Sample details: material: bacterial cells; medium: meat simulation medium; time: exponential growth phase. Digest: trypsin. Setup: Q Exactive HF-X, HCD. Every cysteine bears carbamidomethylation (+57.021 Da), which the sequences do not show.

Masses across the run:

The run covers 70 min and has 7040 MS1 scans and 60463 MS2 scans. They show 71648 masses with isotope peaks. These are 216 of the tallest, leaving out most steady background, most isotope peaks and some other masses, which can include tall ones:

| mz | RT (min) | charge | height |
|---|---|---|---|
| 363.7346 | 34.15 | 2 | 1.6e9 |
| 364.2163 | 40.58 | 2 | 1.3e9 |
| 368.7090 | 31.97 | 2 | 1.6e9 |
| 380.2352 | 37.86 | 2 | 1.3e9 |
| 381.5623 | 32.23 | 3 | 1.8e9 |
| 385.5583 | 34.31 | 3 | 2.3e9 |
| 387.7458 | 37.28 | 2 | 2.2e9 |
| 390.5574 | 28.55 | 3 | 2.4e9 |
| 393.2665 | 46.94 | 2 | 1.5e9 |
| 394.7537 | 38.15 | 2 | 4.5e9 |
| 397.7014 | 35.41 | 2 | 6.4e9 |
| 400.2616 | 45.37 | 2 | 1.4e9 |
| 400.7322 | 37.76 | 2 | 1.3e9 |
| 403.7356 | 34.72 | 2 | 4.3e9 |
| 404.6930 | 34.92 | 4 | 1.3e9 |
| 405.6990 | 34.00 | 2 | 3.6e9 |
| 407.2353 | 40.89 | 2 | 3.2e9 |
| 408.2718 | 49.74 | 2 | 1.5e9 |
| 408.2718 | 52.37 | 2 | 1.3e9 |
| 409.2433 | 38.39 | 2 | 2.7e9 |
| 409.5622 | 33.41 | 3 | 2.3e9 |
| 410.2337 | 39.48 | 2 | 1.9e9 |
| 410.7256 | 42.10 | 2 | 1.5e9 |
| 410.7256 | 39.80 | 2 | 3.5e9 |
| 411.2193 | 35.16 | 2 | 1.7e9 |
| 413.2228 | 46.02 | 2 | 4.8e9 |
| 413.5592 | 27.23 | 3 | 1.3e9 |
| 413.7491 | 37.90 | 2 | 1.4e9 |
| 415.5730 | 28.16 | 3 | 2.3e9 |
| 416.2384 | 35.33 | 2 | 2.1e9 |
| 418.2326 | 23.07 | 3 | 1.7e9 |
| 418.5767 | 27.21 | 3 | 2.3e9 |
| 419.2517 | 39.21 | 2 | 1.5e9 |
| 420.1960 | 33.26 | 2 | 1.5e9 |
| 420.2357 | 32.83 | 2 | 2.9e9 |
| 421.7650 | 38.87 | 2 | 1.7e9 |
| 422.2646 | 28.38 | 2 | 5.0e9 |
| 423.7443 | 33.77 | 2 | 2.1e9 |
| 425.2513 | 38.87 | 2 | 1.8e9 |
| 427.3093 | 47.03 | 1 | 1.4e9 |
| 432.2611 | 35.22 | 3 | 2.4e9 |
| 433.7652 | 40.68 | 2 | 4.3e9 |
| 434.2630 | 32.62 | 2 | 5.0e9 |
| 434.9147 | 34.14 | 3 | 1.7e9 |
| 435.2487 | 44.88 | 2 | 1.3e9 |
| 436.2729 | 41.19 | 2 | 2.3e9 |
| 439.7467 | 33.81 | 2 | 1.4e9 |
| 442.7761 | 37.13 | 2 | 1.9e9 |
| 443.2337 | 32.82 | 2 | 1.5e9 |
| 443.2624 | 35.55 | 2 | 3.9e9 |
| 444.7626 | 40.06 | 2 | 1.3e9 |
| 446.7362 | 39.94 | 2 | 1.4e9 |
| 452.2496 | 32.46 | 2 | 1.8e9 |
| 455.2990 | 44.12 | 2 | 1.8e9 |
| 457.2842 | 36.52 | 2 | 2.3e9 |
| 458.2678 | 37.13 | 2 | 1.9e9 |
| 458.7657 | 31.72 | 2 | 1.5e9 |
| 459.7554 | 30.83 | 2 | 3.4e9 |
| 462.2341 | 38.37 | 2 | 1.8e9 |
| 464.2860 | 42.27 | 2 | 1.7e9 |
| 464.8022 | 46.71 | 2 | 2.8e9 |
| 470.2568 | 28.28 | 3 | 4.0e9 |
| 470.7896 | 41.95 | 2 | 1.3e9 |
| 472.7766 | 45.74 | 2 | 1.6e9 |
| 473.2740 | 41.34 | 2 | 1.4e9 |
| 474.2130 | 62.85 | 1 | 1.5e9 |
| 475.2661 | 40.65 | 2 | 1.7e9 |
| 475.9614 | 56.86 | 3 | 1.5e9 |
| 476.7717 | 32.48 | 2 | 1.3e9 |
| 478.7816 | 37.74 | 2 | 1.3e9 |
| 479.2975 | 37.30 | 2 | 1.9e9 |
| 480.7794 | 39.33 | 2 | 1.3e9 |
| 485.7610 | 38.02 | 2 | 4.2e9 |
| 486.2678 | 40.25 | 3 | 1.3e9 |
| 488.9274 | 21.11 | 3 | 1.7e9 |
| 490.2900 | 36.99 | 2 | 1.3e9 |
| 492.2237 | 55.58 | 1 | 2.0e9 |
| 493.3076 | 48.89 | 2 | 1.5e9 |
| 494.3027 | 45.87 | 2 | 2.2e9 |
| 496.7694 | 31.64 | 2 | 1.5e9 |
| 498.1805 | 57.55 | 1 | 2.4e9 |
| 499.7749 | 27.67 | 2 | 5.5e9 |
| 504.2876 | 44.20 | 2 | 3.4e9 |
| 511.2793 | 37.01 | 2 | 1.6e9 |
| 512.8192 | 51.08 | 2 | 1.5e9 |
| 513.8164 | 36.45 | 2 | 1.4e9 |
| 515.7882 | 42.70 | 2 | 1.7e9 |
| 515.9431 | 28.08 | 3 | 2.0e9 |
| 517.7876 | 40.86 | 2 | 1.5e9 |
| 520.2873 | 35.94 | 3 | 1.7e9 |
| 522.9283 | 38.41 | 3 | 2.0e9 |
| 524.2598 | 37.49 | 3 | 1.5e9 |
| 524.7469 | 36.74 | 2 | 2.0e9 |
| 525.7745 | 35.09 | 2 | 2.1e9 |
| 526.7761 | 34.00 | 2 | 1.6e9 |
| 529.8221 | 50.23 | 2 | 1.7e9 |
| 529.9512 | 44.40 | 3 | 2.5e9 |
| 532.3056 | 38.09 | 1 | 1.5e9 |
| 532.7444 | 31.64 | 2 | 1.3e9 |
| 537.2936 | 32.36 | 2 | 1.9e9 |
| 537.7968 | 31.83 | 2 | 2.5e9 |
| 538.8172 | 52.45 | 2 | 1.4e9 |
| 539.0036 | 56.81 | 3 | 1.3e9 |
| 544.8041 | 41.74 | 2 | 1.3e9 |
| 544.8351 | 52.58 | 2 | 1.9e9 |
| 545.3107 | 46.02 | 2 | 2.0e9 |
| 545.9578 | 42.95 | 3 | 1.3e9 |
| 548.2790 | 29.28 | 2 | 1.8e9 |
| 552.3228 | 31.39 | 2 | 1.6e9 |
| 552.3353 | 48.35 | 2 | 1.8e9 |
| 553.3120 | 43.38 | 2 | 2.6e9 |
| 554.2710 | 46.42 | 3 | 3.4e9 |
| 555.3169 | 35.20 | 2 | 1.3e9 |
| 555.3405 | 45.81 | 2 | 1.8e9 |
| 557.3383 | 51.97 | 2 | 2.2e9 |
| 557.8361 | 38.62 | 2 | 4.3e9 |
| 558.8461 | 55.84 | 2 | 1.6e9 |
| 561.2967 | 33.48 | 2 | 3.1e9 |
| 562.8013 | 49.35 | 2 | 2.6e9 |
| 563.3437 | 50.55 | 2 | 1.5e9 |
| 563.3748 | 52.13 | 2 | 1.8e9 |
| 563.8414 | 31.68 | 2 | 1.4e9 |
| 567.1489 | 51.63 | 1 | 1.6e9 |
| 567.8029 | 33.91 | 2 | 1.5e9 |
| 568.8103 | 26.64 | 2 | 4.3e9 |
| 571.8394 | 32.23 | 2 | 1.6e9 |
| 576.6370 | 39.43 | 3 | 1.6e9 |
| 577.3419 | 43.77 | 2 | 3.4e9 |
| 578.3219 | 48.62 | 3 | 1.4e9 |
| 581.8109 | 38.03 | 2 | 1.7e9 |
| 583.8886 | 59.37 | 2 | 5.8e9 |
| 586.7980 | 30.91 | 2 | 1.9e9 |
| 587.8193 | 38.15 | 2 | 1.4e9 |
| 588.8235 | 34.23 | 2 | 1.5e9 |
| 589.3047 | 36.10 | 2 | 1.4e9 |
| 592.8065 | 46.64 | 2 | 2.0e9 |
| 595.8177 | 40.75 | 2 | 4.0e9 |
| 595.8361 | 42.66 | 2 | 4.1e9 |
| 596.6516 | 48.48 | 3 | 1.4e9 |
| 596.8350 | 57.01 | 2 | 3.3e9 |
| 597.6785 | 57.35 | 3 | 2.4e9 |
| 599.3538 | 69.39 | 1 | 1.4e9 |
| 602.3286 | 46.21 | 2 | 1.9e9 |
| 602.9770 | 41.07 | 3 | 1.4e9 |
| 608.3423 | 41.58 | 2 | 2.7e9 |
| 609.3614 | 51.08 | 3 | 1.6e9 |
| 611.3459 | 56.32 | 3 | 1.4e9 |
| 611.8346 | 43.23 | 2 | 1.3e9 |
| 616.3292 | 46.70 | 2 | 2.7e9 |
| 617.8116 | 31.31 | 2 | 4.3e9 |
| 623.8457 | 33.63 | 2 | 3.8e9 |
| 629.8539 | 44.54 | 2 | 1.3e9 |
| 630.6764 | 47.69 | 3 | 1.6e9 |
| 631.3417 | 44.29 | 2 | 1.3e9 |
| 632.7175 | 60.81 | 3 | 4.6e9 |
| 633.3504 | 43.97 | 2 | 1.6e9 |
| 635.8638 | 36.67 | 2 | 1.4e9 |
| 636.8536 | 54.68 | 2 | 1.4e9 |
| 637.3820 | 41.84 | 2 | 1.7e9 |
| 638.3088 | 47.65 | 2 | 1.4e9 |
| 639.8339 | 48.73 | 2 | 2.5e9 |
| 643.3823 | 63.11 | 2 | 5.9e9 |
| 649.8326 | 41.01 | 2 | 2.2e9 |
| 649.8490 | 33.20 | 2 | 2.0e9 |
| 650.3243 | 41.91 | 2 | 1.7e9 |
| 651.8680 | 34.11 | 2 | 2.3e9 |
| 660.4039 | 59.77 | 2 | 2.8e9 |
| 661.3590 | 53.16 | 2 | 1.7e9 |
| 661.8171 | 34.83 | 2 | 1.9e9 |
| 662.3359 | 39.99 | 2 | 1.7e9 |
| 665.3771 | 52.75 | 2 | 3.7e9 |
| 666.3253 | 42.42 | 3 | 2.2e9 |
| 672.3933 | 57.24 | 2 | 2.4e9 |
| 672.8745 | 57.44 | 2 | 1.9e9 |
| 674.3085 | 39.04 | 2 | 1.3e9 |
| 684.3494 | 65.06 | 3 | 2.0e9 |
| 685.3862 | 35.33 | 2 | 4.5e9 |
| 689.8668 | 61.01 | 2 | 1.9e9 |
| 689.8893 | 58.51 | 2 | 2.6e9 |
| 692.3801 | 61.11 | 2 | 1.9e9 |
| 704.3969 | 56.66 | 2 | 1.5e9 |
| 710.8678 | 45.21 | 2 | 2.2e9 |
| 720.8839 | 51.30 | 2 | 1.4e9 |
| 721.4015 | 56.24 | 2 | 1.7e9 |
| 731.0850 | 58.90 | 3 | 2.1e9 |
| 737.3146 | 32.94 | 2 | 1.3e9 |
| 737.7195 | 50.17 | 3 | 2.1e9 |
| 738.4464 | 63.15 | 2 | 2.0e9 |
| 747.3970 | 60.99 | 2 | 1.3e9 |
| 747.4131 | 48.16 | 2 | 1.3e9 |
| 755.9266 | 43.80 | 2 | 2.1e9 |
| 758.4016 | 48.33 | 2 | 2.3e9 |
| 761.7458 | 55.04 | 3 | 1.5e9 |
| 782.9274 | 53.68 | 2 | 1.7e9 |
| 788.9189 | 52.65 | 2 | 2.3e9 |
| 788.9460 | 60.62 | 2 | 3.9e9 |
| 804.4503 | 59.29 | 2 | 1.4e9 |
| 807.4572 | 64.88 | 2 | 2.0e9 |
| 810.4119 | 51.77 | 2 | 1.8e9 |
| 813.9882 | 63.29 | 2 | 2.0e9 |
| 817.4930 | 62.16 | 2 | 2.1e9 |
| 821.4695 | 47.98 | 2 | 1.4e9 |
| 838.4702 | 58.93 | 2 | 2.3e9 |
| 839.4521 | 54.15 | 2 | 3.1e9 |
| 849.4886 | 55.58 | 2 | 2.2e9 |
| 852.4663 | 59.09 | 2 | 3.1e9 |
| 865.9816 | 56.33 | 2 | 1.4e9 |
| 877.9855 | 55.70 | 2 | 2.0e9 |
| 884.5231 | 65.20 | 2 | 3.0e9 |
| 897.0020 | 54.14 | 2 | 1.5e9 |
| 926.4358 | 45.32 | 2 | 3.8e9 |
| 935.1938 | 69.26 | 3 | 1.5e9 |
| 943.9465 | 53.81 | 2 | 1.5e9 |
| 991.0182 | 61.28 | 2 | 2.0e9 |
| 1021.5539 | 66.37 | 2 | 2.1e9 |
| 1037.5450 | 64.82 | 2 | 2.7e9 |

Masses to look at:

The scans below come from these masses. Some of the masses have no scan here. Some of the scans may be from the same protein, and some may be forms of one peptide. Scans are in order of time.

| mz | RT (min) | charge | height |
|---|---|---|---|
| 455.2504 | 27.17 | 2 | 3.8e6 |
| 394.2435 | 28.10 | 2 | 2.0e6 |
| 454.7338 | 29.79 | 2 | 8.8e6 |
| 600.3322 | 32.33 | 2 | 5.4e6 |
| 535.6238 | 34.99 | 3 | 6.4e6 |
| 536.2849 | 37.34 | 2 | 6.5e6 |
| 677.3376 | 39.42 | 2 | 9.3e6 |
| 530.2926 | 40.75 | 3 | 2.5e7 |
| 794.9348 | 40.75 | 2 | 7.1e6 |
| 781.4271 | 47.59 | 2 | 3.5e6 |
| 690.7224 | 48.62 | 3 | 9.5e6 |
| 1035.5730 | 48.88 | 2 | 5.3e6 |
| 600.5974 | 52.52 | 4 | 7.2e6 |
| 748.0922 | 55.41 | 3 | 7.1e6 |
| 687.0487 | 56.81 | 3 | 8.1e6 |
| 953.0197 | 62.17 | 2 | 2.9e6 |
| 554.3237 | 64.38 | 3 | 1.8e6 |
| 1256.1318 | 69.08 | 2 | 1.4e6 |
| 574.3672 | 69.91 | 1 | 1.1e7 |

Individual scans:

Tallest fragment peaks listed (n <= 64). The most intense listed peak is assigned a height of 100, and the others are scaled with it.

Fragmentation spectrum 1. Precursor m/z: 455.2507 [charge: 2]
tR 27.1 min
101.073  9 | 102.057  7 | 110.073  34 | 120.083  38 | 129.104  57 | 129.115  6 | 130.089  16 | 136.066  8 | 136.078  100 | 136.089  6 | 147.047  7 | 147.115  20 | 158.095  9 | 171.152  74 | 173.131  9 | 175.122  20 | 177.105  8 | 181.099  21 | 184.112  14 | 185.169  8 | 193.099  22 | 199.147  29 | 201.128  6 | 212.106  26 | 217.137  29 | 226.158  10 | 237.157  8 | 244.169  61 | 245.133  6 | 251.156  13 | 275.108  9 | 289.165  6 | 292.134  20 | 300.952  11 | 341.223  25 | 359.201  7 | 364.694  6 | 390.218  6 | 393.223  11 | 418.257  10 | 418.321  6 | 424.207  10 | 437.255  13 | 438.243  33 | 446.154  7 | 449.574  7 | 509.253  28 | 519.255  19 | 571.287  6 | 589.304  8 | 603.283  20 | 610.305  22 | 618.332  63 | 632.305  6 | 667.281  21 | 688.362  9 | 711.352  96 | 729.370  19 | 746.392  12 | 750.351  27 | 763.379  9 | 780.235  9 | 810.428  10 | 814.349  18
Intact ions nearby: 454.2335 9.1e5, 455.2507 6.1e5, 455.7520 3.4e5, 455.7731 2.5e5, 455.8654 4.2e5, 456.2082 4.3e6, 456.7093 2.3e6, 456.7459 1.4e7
Identified fragments:
129.115: immonium R
136.078: immonium Y
158.095: y1-NH3+
171.152: a2+
175.122: y1+
199.147: b2+
289.165: y3+
509.253: y5+
610.305: y6+
711.352: y7+
810.428: y8+
What it could be:
1. VVTTGYGGR - confident

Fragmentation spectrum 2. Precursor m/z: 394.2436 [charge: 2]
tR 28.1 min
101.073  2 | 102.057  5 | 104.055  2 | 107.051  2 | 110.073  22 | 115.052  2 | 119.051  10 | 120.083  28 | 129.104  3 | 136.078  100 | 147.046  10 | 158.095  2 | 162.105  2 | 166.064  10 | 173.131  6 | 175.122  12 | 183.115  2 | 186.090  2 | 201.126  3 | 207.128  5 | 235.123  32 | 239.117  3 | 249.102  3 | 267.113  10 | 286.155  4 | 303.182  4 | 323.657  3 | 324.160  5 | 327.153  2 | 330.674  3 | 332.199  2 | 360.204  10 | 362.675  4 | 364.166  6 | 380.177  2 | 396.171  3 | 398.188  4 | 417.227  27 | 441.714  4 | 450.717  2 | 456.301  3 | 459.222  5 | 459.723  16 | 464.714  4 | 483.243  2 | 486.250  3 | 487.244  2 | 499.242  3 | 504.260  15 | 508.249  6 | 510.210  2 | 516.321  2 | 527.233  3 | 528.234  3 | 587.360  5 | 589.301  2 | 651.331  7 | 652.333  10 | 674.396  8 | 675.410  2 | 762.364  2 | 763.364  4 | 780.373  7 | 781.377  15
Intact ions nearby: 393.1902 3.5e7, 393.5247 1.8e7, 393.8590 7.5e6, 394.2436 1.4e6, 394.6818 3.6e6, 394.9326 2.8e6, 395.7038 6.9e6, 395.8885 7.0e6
Identified fragments:
101.073: immonium Q
129.104: y1-H2O+
173.131: a2+
183.115: b2-H2O+
201.126: b2+
332.199: y3+
516.321: y5+
587.360: y6+
674.396: y7+
What it could be:
1. ISAAIQGK - fairly confident
Looks chimeric with: YPHEFSGGQR (3+), giving y1+ 175.122, y2+ 303.182, y3+ 360.204, b3+ 398.188, y4+ 417.227, y5+ 504.260, b4+ 527.233, y6+ 651.331, y7+ 780.373

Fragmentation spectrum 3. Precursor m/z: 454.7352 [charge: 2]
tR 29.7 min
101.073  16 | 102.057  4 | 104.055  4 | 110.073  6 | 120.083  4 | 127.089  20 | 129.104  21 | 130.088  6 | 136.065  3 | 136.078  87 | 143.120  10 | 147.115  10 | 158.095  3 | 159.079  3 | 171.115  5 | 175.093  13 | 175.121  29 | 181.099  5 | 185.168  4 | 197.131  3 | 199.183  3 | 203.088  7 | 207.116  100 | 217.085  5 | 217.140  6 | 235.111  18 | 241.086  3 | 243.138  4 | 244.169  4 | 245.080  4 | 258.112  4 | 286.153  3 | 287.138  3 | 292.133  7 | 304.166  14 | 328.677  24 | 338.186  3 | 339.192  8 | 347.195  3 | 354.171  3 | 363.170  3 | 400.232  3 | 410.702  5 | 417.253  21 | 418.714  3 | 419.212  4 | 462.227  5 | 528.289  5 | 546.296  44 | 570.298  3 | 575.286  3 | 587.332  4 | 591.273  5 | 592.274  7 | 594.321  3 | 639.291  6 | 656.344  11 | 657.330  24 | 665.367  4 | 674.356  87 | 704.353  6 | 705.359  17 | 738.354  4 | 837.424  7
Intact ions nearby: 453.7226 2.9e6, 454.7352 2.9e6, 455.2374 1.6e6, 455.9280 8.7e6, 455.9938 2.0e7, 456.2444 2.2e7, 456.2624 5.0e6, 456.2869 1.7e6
Identified fragments:
101.073: immonium Q
102.057: immonium E
136.078: immonium Y
158.095: y1-NH3+
175.121: y1+
207.116: a2+
235.111: b2+
243.138: int. EL
258.112: int. QE
286.153: y2-H2O+
287.138: y2-NH3+
292.133: int. YQ
304.166: y2+
328.677: y5-H2O++
363.170: b3+
410.702: y6-NH3++
417.253: y3+
419.212: y6++
528.289: y4-H2O+
546.296: y4+
656.344: y5-H2O+
657.330: y5-NH3+
674.356: y5+
837.424: y6+
What it could be:
1. AYQELER - confident

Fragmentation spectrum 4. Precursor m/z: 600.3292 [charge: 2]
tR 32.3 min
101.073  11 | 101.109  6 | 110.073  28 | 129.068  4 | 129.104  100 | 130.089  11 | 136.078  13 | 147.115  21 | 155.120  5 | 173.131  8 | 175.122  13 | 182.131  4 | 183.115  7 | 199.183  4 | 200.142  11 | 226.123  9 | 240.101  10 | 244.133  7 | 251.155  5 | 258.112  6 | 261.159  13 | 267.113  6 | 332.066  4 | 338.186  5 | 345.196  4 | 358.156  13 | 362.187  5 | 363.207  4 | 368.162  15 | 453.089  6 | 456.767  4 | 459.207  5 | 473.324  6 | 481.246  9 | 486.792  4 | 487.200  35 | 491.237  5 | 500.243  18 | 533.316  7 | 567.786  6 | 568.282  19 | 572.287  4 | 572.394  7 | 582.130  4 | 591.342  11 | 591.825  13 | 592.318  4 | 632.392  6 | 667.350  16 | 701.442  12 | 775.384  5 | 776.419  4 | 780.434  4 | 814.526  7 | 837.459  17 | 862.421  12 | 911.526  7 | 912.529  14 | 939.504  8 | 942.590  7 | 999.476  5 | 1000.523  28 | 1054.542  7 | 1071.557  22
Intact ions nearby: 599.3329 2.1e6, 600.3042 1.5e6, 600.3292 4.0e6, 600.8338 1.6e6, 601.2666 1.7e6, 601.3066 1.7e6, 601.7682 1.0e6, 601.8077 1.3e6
Identified fragments:
101.109: a1+
129.104: y1-H2O+
130.089: y1-NH3+
136.078: immonium Y
147.115: y1+
182.131: b2-H2O+
183.115: b2-NH3+
200.142: b2+
244.133: y2-NH3+
261.159: y2+
345.196: b3-H2O+
363.207: b3+
481.246: y4+
533.316: b5+
568.282: y5+
591.825: precursor-NH3++
632.392: b6+
667.350: y6+
780.434: y7+
837.459: y8+
939.504: b9+
1000.523: y9+
1054.542: y10-NH3+
1071.557: y10+
What it could be:
1. KAYGIVSGYNK - fairly confident

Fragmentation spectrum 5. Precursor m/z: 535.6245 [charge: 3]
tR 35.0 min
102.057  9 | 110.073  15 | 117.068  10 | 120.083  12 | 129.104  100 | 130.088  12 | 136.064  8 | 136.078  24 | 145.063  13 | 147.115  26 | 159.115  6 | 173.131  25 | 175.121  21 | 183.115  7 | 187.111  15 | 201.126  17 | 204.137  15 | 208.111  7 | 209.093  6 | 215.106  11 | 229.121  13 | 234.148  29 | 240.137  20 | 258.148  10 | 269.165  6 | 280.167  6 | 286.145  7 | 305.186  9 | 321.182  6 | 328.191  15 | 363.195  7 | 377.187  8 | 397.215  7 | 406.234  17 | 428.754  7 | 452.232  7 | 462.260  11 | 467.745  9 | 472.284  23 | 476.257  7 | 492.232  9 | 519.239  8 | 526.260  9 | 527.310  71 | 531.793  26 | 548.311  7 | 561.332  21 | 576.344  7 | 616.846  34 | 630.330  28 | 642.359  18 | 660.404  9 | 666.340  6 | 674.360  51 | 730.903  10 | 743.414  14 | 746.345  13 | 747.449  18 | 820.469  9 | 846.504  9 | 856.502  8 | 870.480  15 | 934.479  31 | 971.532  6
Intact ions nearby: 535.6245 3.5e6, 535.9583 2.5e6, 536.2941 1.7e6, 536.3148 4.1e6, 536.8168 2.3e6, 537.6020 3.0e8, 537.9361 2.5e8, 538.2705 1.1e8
Identified fragments:
117.068: a2+
129.104: y1-H2O+
130.088: y1-NH3+
145.063: b2+
147.115: y1+
187.111: y2-NH3+
204.137: y2+
240.137: b3-H2O+
258.148: b3+
286.145: int. LDG
305.186: y3+
406.234: y4+
467.745: y9++
531.793: y10++
576.344: y6+
616.846: y12++
642.359: y13-CH4SO++
674.360: y13++
730.903: y14++
870.480: y9-CH4SO+
934.479: y9+
What it could be:
1. GSLDGIKPNM(ox)AVTTGK - confident

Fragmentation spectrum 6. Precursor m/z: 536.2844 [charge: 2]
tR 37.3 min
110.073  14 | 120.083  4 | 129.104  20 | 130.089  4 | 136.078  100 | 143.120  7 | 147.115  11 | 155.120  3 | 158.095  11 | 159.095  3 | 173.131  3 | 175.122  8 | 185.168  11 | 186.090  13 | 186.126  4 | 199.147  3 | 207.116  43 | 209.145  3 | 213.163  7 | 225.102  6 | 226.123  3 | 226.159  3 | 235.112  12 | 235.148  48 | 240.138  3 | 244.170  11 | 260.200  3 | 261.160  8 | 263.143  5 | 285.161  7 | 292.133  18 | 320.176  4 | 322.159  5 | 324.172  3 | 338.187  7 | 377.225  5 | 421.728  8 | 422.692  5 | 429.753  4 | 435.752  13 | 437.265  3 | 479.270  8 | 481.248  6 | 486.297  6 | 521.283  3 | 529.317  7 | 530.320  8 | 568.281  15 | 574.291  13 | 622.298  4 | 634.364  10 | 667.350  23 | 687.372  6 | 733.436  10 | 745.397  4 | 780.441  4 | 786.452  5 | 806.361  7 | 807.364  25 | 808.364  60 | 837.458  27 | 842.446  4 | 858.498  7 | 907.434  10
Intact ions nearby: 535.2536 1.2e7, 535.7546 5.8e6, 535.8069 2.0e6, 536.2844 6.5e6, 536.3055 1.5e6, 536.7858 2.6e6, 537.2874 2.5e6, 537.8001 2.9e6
Against scan 4, the neutral mass is about 128.09 Da lighter. Shared peaks include scan 4's y1+, y2+, y4+, y5+, y6+, y7+ and y8+. Shifted by that mass: that scan's b3+ to 235.112 (b2+ here).
Identified fragments:
129.104: y1-H2O+
130.089: y1-NH3+
136.078: immonium Y
147.115: y1+
207.116: a2+
235.112: b2+
261.160: y2+
292.133: b3+
481.248: y4+
568.281: y5+
667.350: y6+
780.441: y7+
837.458: y8+
What it could be:
1. AYGIVSGYNK - confident

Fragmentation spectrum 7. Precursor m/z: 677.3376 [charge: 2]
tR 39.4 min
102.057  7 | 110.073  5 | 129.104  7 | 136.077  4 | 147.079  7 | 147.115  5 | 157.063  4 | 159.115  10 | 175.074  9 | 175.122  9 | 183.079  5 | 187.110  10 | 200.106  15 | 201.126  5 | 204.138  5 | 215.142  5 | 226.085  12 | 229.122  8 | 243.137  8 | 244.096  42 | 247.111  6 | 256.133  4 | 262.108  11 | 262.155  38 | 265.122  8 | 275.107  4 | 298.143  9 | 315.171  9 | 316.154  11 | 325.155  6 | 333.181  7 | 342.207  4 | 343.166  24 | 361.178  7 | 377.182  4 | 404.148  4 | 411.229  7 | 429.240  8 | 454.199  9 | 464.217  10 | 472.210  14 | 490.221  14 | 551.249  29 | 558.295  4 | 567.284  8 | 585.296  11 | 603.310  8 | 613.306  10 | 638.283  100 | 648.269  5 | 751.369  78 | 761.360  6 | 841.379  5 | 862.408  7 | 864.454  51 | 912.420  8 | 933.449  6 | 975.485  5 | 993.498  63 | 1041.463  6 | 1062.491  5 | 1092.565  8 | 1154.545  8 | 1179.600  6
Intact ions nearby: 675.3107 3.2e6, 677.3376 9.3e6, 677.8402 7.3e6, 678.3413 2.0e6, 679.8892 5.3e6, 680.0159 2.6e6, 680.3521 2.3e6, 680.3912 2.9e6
Identified fragments:
102.057: immonium E
147.079: a2+
157.063: b2-H2O+
159.115: int. SV-CO
175.074: b2+
175.122: y1+
187.110: int. SV
201.126: int. LS
215.142: int. EL-CO
229.122: int. VE
243.137: int. EL
244.096: b3-H2O+
262.108: b3+
262.155: y2+
298.143: int. SVE-H2O
316.154: int. SVE
333.181: a4+
342.207: int. VEL
343.166: b4-H2O+
361.178: b4+
377.182: y3+
429.240: int. SVEL
464.217: y4+
472.210: b5-H2O+
490.221: b5+
551.249: y5+
585.296: b6-H2O+
603.310: b6+
638.283: y6+
751.369: y7+
864.454: y8+
975.485: y9-H2O+
993.498: y9+
1092.565: y10+
1179.600: y11+
What it could be:
1. SSSVELLSSSDSR - confident

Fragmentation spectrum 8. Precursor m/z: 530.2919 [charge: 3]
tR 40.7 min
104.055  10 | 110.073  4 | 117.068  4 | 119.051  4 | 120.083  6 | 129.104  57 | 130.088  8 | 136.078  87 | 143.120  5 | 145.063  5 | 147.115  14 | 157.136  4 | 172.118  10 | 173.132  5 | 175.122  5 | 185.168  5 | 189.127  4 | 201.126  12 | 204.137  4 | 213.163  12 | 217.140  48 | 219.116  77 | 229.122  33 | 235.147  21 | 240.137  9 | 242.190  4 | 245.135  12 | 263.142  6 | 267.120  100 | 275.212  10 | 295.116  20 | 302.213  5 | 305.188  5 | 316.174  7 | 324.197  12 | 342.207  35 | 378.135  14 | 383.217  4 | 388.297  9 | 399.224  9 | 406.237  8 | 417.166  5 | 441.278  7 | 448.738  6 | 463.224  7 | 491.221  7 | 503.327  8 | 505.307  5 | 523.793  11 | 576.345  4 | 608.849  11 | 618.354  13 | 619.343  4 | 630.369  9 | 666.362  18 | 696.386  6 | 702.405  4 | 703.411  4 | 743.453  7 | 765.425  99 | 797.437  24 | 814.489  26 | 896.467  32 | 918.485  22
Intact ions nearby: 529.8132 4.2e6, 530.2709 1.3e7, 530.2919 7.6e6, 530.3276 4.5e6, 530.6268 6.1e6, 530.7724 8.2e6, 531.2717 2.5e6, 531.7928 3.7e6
Against scan 5, the neutral mass is about 16.00 Da lighter. Shared peaks include scan 5's b2+, y1+, y2+, y3+, y4+ and y6+. Shifted by that mass, divided by the ion's charge: scan 5's y9+ to 918.485, y10++ to 523.793, y12++ to 608.849, y13++ to 666.362.
Identified fragments:
104.055: immonium M
117.068: a2+
129.104: y1-H2O+
130.088: y1-NH3+
145.063: b2+
147.115: y1+
204.137: y2+
240.137: b3-H2O+
305.188: y3+
406.237: y4+
505.307: y5+
523.793: y10++
576.345: y6+
608.849: y12++
666.362: y13++
918.485: y9+
What it could be:
1. GSLDGIKPNMAVTTGK - fairly confident
Looks chimeric with: YMFDDLKK (2+), giving y2+ 275.212, b2+ 295.116, y3+ 388.297, y4+ 503.327, y5+ 618.354, y6+ 765.425, y7+ 896.467

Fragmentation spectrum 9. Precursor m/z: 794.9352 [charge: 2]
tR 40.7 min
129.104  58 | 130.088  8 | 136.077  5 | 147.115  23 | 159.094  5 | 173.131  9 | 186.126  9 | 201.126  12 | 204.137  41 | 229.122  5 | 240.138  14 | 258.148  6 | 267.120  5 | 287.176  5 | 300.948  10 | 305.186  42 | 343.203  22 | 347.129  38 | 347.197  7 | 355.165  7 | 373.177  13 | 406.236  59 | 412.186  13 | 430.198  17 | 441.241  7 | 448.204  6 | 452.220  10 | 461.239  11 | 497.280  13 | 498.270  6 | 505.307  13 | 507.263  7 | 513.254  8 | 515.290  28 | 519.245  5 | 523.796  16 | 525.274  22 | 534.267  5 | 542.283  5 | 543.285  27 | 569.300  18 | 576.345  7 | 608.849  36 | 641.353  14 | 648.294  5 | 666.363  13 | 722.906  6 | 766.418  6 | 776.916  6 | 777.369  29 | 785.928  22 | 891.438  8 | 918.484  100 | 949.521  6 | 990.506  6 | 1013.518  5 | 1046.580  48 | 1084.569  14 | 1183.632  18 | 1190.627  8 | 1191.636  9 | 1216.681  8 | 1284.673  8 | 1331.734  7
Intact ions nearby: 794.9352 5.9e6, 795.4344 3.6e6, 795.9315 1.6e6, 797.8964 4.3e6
The same neutral mass as scan 8, in a different charge state and at about the same time. Shared peaks include scan 8's y3+, y4+, y5+, y6+, y9+, y10++, y12++ and y13++.
Identified fragments:
129.104: y1-H2O+
130.088: y1-NH3+
147.115: y1+
173.131: int. SL-CO
186.126: y2-H2O+
201.126: int. SL
204.137: y2+
229.122: int. LD
240.138: b3-H2O+
258.148: b3+
287.176: y3-H2O+
305.186: y3+
355.165: b4-H2O+
373.177: b4+
406.236: y4+
412.186: b5-H2O+
430.198: b5+
505.307: y5+
507.263: b10++
513.254: int. PNMAV
515.290: a6+
523.796: y10++
525.274: b6-H2O+
534.267: b11-NH3++
543.285: b6+
576.345: y6+
608.849: y12++
666.363: y13++
722.906: y14++
766.418: y15++
785.928: precursor-H2O++
918.484: y9+
1013.518: b10+
1046.580: y10+
1084.569: b11+
1183.632: b12+
1216.681: y12+
1284.673: b13+
What it could be:
1. GSLDGIKPNMAVTTGK - confident

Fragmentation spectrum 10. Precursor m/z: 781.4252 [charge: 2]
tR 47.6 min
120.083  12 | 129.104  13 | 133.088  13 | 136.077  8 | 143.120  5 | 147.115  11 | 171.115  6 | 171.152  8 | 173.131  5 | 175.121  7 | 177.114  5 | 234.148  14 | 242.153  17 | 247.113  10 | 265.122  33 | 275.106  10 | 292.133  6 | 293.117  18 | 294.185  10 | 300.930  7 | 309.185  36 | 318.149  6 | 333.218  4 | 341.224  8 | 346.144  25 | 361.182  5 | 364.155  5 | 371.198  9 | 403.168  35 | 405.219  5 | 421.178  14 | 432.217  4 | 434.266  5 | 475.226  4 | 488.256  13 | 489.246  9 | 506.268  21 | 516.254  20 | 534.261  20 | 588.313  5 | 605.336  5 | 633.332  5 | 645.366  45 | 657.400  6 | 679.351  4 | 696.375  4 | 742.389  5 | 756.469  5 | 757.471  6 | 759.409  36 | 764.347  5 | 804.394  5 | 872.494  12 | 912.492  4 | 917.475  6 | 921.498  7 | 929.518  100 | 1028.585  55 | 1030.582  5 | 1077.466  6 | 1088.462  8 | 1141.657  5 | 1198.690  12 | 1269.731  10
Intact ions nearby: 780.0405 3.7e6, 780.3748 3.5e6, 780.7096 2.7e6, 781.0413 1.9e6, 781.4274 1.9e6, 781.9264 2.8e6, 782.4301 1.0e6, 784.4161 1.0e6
Identified fragments:
129.104: y1-H2O+
136.077: immonium Y
143.120: int. GL-CO
147.115: y1+
171.115: int. GL
234.148: y2+
242.153: int. AGL
265.122: a2+
275.106: b2-H2O+
292.133: int. YAG
293.117: b2+
333.218: y3+
341.224: int. AGLV
346.144: b3-H2O+
364.155: b3+
371.198: y7-H2O++
403.168: b4-H2O+
405.219: int. YAGL
421.178: b4+
434.266: y4+
506.268: a5+
516.254: b5-H2O+
534.261: b5+
605.336: a6+
633.332: b6+
645.366: y6+
742.389: y7-NH3+
759.409: y7+
872.494: y8+
912.492: y9-NH3+
917.475: b9+
929.518: y9+
1028.585: y10+
1198.690: y12+
1269.731: y13+
What it could be:
1. EYAGLVGINPNTVSK - confident

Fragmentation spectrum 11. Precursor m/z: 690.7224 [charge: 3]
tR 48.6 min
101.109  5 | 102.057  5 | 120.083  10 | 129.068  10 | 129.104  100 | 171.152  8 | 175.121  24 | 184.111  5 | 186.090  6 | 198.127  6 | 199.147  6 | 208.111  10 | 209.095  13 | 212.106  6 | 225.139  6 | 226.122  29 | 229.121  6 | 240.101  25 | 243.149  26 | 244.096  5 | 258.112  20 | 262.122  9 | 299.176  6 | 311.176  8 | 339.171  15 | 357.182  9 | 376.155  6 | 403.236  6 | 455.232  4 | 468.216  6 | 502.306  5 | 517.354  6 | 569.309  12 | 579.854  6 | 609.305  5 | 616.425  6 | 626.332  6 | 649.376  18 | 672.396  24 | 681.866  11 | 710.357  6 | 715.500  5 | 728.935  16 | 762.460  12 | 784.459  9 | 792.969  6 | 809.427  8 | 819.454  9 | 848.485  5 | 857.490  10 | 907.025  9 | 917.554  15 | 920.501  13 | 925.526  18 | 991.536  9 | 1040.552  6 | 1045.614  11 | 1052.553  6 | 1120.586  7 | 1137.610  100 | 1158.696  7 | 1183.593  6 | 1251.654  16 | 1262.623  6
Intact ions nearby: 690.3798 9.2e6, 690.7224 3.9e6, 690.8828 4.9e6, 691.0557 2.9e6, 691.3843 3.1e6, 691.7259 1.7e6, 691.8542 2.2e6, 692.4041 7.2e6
Identified fragments:
101.109: immonium K
102.057: a1+
175.121: y1+
240.101: b2-H2O+
258.112: b2+
299.176: int. QLG
339.171: b3-H2O+
357.182: b3+
468.216: b4-H2O+
517.354: y4+
579.854: y10++
616.425: y5+
672.396: y12++
728.935: y13++
784.459: y14-NH3++
792.969: y14++
848.485: y15-H2O++
857.490: y15++
907.025: y16++
917.554: y8+
1045.614: y9+
1158.696: y10+
What it could be:
1. EQVEQLGQLQSDVVTLKR - confident
Looks chimeric with: KNPDYIFVIDR (2+), giving b2+ 243.149, y3+ 403.236, b4+ 455.232, y4+ 502.306, y5+ 649.376, y6+ 762.460, y7+ 925.526, y8+ 1040.552, y9+ 1137.610, y10+ 1251.654

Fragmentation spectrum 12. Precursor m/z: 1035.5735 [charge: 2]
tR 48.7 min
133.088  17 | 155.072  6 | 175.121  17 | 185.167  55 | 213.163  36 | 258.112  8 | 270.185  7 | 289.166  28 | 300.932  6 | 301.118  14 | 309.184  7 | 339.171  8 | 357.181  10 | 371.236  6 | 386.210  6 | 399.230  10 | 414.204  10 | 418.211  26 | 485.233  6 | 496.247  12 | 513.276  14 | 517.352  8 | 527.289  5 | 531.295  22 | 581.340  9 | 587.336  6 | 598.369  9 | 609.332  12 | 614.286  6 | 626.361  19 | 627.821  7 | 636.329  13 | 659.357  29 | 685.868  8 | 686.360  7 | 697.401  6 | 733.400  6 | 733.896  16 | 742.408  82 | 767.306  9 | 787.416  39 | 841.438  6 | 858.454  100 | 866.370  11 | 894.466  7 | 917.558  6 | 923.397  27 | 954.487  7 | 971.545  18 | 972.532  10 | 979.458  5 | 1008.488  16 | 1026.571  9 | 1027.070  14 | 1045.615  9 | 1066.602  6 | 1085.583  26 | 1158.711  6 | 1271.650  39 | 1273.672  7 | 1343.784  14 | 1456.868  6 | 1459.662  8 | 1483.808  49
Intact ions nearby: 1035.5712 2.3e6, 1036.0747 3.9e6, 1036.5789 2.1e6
The same neutral mass as scan 11, in a different charge state and at about the same time. The peaks in common include that scan's b2+, b3+, y1+, y4+, y8+, y9+ and y10+.
Identified fragments:
175.121: y1+
258.112: b2+
339.171: b3-H2O+
357.181: b3+
517.352: y4+
614.286: b5+
917.558: y8+
1026.571: precursor-H2O++
1027.070: precursor-NH3++
1045.615: y9+
1158.711: y10+
1343.784: y12+
1456.868: y13+
What it could be:
1. EQVEQLGQLQSDVVTLKR - fairly confident

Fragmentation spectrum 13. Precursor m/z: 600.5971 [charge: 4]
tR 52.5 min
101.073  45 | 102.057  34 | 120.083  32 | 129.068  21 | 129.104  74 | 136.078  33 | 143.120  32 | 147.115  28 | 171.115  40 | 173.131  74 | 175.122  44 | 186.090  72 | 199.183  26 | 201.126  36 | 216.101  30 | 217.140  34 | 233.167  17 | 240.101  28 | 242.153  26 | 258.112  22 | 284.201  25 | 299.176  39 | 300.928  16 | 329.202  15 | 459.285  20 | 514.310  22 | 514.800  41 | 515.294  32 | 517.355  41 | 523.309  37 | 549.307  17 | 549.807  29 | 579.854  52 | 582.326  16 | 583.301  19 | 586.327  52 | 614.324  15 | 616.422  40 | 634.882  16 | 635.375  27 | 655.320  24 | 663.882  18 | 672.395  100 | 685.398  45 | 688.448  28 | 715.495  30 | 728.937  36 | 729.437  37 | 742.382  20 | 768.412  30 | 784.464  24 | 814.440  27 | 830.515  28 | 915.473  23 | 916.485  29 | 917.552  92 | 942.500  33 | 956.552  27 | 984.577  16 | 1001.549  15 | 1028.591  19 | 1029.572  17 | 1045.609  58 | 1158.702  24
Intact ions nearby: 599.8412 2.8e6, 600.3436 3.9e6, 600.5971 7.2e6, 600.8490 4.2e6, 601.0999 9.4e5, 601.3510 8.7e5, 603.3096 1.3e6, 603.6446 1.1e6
Identified fragments:
101.073: immonium Q
102.057: immonium E
143.120: int. LG-CO
171.115: int. LG
173.131: a2+
175.122: y1+
186.090: int. GQ
201.126: b2+
216.101: int. QS
240.101: int. EQ-H2O
242.153: int. QL
258.112: int. EQ
299.176: int. QLG
459.285: y8++
514.310: y9-H2O++
514.800: y9-NH3++
517.355: y4+
523.309: y9++
579.854: y10++
586.327: b5+
616.422: y5+
634.882: y11-H2O++
635.375: y11-NH3++
663.882: y12-NH3++
672.395: y12++
685.398: b6+
715.495: y6+
728.937: y13++
729.437: y13++ iso1
814.440: b7+
830.515: y7+
917.552: y8+
942.500: b8+
1028.591: y9-NH3+
1045.609: y9+
1158.702: y10+
What it could be:
1. SLKEQVEQLGQLQSDVVTLKR via the M+1 peak - confident

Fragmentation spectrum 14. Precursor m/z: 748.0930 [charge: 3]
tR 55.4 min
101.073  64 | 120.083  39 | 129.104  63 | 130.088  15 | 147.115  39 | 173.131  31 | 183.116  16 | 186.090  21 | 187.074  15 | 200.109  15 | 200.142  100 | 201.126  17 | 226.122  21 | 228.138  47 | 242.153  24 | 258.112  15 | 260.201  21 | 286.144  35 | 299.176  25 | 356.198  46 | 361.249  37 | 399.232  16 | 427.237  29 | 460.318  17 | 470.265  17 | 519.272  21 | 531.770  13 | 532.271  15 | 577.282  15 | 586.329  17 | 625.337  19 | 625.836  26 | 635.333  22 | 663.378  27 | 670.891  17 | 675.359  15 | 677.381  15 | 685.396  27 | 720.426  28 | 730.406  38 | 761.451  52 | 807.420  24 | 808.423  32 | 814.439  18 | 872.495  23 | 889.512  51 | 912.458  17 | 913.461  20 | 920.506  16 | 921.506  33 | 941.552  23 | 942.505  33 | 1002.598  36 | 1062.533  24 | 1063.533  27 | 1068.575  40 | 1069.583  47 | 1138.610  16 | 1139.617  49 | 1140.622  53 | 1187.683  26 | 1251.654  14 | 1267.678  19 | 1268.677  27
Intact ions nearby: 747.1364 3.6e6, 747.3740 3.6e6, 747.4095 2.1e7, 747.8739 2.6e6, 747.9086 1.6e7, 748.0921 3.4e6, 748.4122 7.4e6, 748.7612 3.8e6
Identified fragments:
101.073: immonium Q
129.104: y1-H2O+
130.088: y1-NH3+
147.115: y1+
173.131: a2+
183.116: b2-H2O+
201.126: b2+
260.201: y2+
299.176: int. QLG
361.249: y3+
460.318: y4+
470.265: int. VEQL
586.329: b5+
677.381: b12++
685.396: b6+
761.451: y7+
814.439: b7+
872.495: y8-NH3+
889.512: y8+
942.505: b8+
1002.598: y9+
1187.683: y11+
What it could be:
1. SLKEQVEQLGQLQSDVVTLK - confident
Looks chimeric with: NLQAFLTDETLTK (2+), giving b2+ 228.138, b3+ 356.198, b4+ 427.237, y7+ 807.420, y8+ 920.506, y10+ 1138.610

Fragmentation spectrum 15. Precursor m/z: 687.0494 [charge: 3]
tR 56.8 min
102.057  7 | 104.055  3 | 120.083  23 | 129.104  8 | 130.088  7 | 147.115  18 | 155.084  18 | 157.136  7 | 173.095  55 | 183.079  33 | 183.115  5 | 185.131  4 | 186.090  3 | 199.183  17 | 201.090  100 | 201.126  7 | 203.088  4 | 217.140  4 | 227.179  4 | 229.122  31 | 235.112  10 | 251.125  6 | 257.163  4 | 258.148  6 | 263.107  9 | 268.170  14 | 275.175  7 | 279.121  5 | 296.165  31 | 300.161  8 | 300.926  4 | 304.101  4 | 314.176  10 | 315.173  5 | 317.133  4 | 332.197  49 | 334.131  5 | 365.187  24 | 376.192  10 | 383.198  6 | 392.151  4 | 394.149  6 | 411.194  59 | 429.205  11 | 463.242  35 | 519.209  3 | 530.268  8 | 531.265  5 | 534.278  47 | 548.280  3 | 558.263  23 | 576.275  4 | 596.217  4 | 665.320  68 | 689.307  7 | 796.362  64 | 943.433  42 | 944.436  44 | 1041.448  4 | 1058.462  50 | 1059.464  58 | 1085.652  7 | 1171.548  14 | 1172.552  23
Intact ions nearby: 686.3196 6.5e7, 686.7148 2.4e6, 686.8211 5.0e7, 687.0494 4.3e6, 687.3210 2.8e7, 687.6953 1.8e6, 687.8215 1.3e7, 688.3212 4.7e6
Identified fragments: none
What it could be: unknown

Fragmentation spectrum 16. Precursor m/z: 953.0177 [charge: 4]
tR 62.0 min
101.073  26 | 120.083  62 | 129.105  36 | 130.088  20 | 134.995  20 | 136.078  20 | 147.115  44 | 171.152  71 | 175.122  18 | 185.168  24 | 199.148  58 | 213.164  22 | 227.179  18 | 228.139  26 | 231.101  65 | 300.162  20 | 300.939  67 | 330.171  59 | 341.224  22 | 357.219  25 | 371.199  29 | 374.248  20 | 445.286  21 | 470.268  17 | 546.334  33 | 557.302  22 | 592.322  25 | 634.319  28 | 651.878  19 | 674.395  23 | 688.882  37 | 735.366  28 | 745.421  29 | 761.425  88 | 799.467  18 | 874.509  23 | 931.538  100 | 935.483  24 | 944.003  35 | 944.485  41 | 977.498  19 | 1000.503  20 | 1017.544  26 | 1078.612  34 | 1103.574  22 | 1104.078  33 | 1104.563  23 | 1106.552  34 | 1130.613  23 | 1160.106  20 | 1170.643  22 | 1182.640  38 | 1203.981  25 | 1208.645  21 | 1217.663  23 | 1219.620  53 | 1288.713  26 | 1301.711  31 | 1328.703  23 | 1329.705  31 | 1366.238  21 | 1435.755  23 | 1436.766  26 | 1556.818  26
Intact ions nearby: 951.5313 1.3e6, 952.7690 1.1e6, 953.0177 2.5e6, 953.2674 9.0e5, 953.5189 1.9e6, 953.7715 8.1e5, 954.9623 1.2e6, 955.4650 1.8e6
Identified fragments:
101.073: immonium Q
120.083: immonium F
129.105: y1-H2O+
130.088: y1-NH3+
136.078: immonium Y
147.115: y1+
171.152: a2+
199.148: b2+
300.162: int. IGE
357.219: y3-NH3+
374.248: y3+
445.286: y4+
546.334: y5+
674.395: y6+
688.882: b14++
745.421: b15++
761.425: y7+
874.509: y8+
931.538: y9+
1078.612: y10+
1103.574: y20++
1104.078: y20++ iso1
1160.106: y21++
1203.981: y34+++
1301.711: y24++
1328.703: y25-NH3++
1435.755: y13+
1436.766: y13+ iso1
What it could be:
1. VVTTGYGGRFPAGLLIGEIKDVENDQFGLSQTANIK via the M+1 peak - fairly confident

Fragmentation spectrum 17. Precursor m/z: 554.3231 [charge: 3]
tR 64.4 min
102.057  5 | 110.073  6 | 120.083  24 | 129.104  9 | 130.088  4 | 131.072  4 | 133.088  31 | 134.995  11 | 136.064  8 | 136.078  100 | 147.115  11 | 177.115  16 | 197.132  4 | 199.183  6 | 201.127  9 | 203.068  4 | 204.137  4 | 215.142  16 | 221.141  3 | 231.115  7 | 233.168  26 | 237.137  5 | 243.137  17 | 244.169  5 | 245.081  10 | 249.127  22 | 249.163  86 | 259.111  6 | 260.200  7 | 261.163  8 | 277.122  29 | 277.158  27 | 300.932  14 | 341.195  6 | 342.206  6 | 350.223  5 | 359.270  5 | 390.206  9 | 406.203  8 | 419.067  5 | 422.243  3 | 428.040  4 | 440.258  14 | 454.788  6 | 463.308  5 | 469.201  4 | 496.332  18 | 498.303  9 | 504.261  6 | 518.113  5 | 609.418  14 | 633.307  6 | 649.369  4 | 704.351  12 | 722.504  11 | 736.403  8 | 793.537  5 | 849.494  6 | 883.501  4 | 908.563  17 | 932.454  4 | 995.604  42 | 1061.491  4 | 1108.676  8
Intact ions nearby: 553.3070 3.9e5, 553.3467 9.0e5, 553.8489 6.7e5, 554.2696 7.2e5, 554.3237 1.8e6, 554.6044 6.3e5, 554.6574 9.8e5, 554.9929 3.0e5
Identified fragments: none
What it could be: none found

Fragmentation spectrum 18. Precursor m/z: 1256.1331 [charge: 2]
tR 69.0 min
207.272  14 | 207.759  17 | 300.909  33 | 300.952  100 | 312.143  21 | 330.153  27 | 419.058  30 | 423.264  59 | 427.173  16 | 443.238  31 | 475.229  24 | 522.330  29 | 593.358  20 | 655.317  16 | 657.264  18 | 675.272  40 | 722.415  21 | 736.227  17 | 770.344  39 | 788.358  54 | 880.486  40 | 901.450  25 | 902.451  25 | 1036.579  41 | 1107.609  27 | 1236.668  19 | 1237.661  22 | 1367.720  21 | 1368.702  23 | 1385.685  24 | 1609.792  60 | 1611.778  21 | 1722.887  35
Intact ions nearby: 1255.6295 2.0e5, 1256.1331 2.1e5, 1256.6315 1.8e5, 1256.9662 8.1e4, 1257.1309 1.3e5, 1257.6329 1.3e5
Identified fragments: none
What it could be: unknown

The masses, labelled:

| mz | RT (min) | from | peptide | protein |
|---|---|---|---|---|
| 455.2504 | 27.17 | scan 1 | VVTTGYGGR | mreC |
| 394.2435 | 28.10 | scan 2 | ISAAIQGK | mreC |
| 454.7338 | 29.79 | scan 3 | AYQELER | ytrA |
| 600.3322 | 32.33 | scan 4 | KAYGIVSGYNK | mreC |
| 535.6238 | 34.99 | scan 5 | GSLDGIKPNM(ox)AVTTGK | mreC |
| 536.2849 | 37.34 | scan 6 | AYGIVSGYNK | mreC |
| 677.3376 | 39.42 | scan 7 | SSSVELLSSSDSR | mreC |
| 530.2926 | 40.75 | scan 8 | GSLDGIKPNMAVTTGK | mreC |
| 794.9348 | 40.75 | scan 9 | GSLDGIKPNMAVTTGK | mreC |
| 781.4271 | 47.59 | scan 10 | EYAGLVGINPNTVSK | ytrA |
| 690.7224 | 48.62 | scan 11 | EQVEQLGQLQSDVVTLKR | mreC |
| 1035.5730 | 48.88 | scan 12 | EQVEQLGQLQSDVVTLKR | mreC |
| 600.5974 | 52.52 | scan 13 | SLKEQVEQLGQLQSDVVTLKR via the M+1 peak | mreC |
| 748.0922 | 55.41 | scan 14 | SLKEQVEQLGQLQSDVVTLK | mreC |
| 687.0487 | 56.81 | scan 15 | not assigned | - |
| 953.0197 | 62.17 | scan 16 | VVTTGYGGRFPAGLLIGEIKDVENDQFGLSQTANIK via the M+1 peak | mreC |
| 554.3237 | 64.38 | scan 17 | not assigned | - |
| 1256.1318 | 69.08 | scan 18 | not assigned | - |
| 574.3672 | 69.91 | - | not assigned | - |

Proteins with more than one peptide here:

- Scans 1, 2, 4, 5, 6, 7, 8, 9, 11, 12, 13, 14 and 16: 10 peptides of Cell shape-determining protein MreC (mreC, A0A1D2KDT8). These scans cover residues 78-98, 140-155, 168-180, 183-190, 194-204 and 226-261 of its 283 residues.
- Scans 3 and 10: 2 peptides of GntR family transcriptional regulator (ytrA, A0A1D2K9I9). These scans cover residues 40-61 of its 131 residues.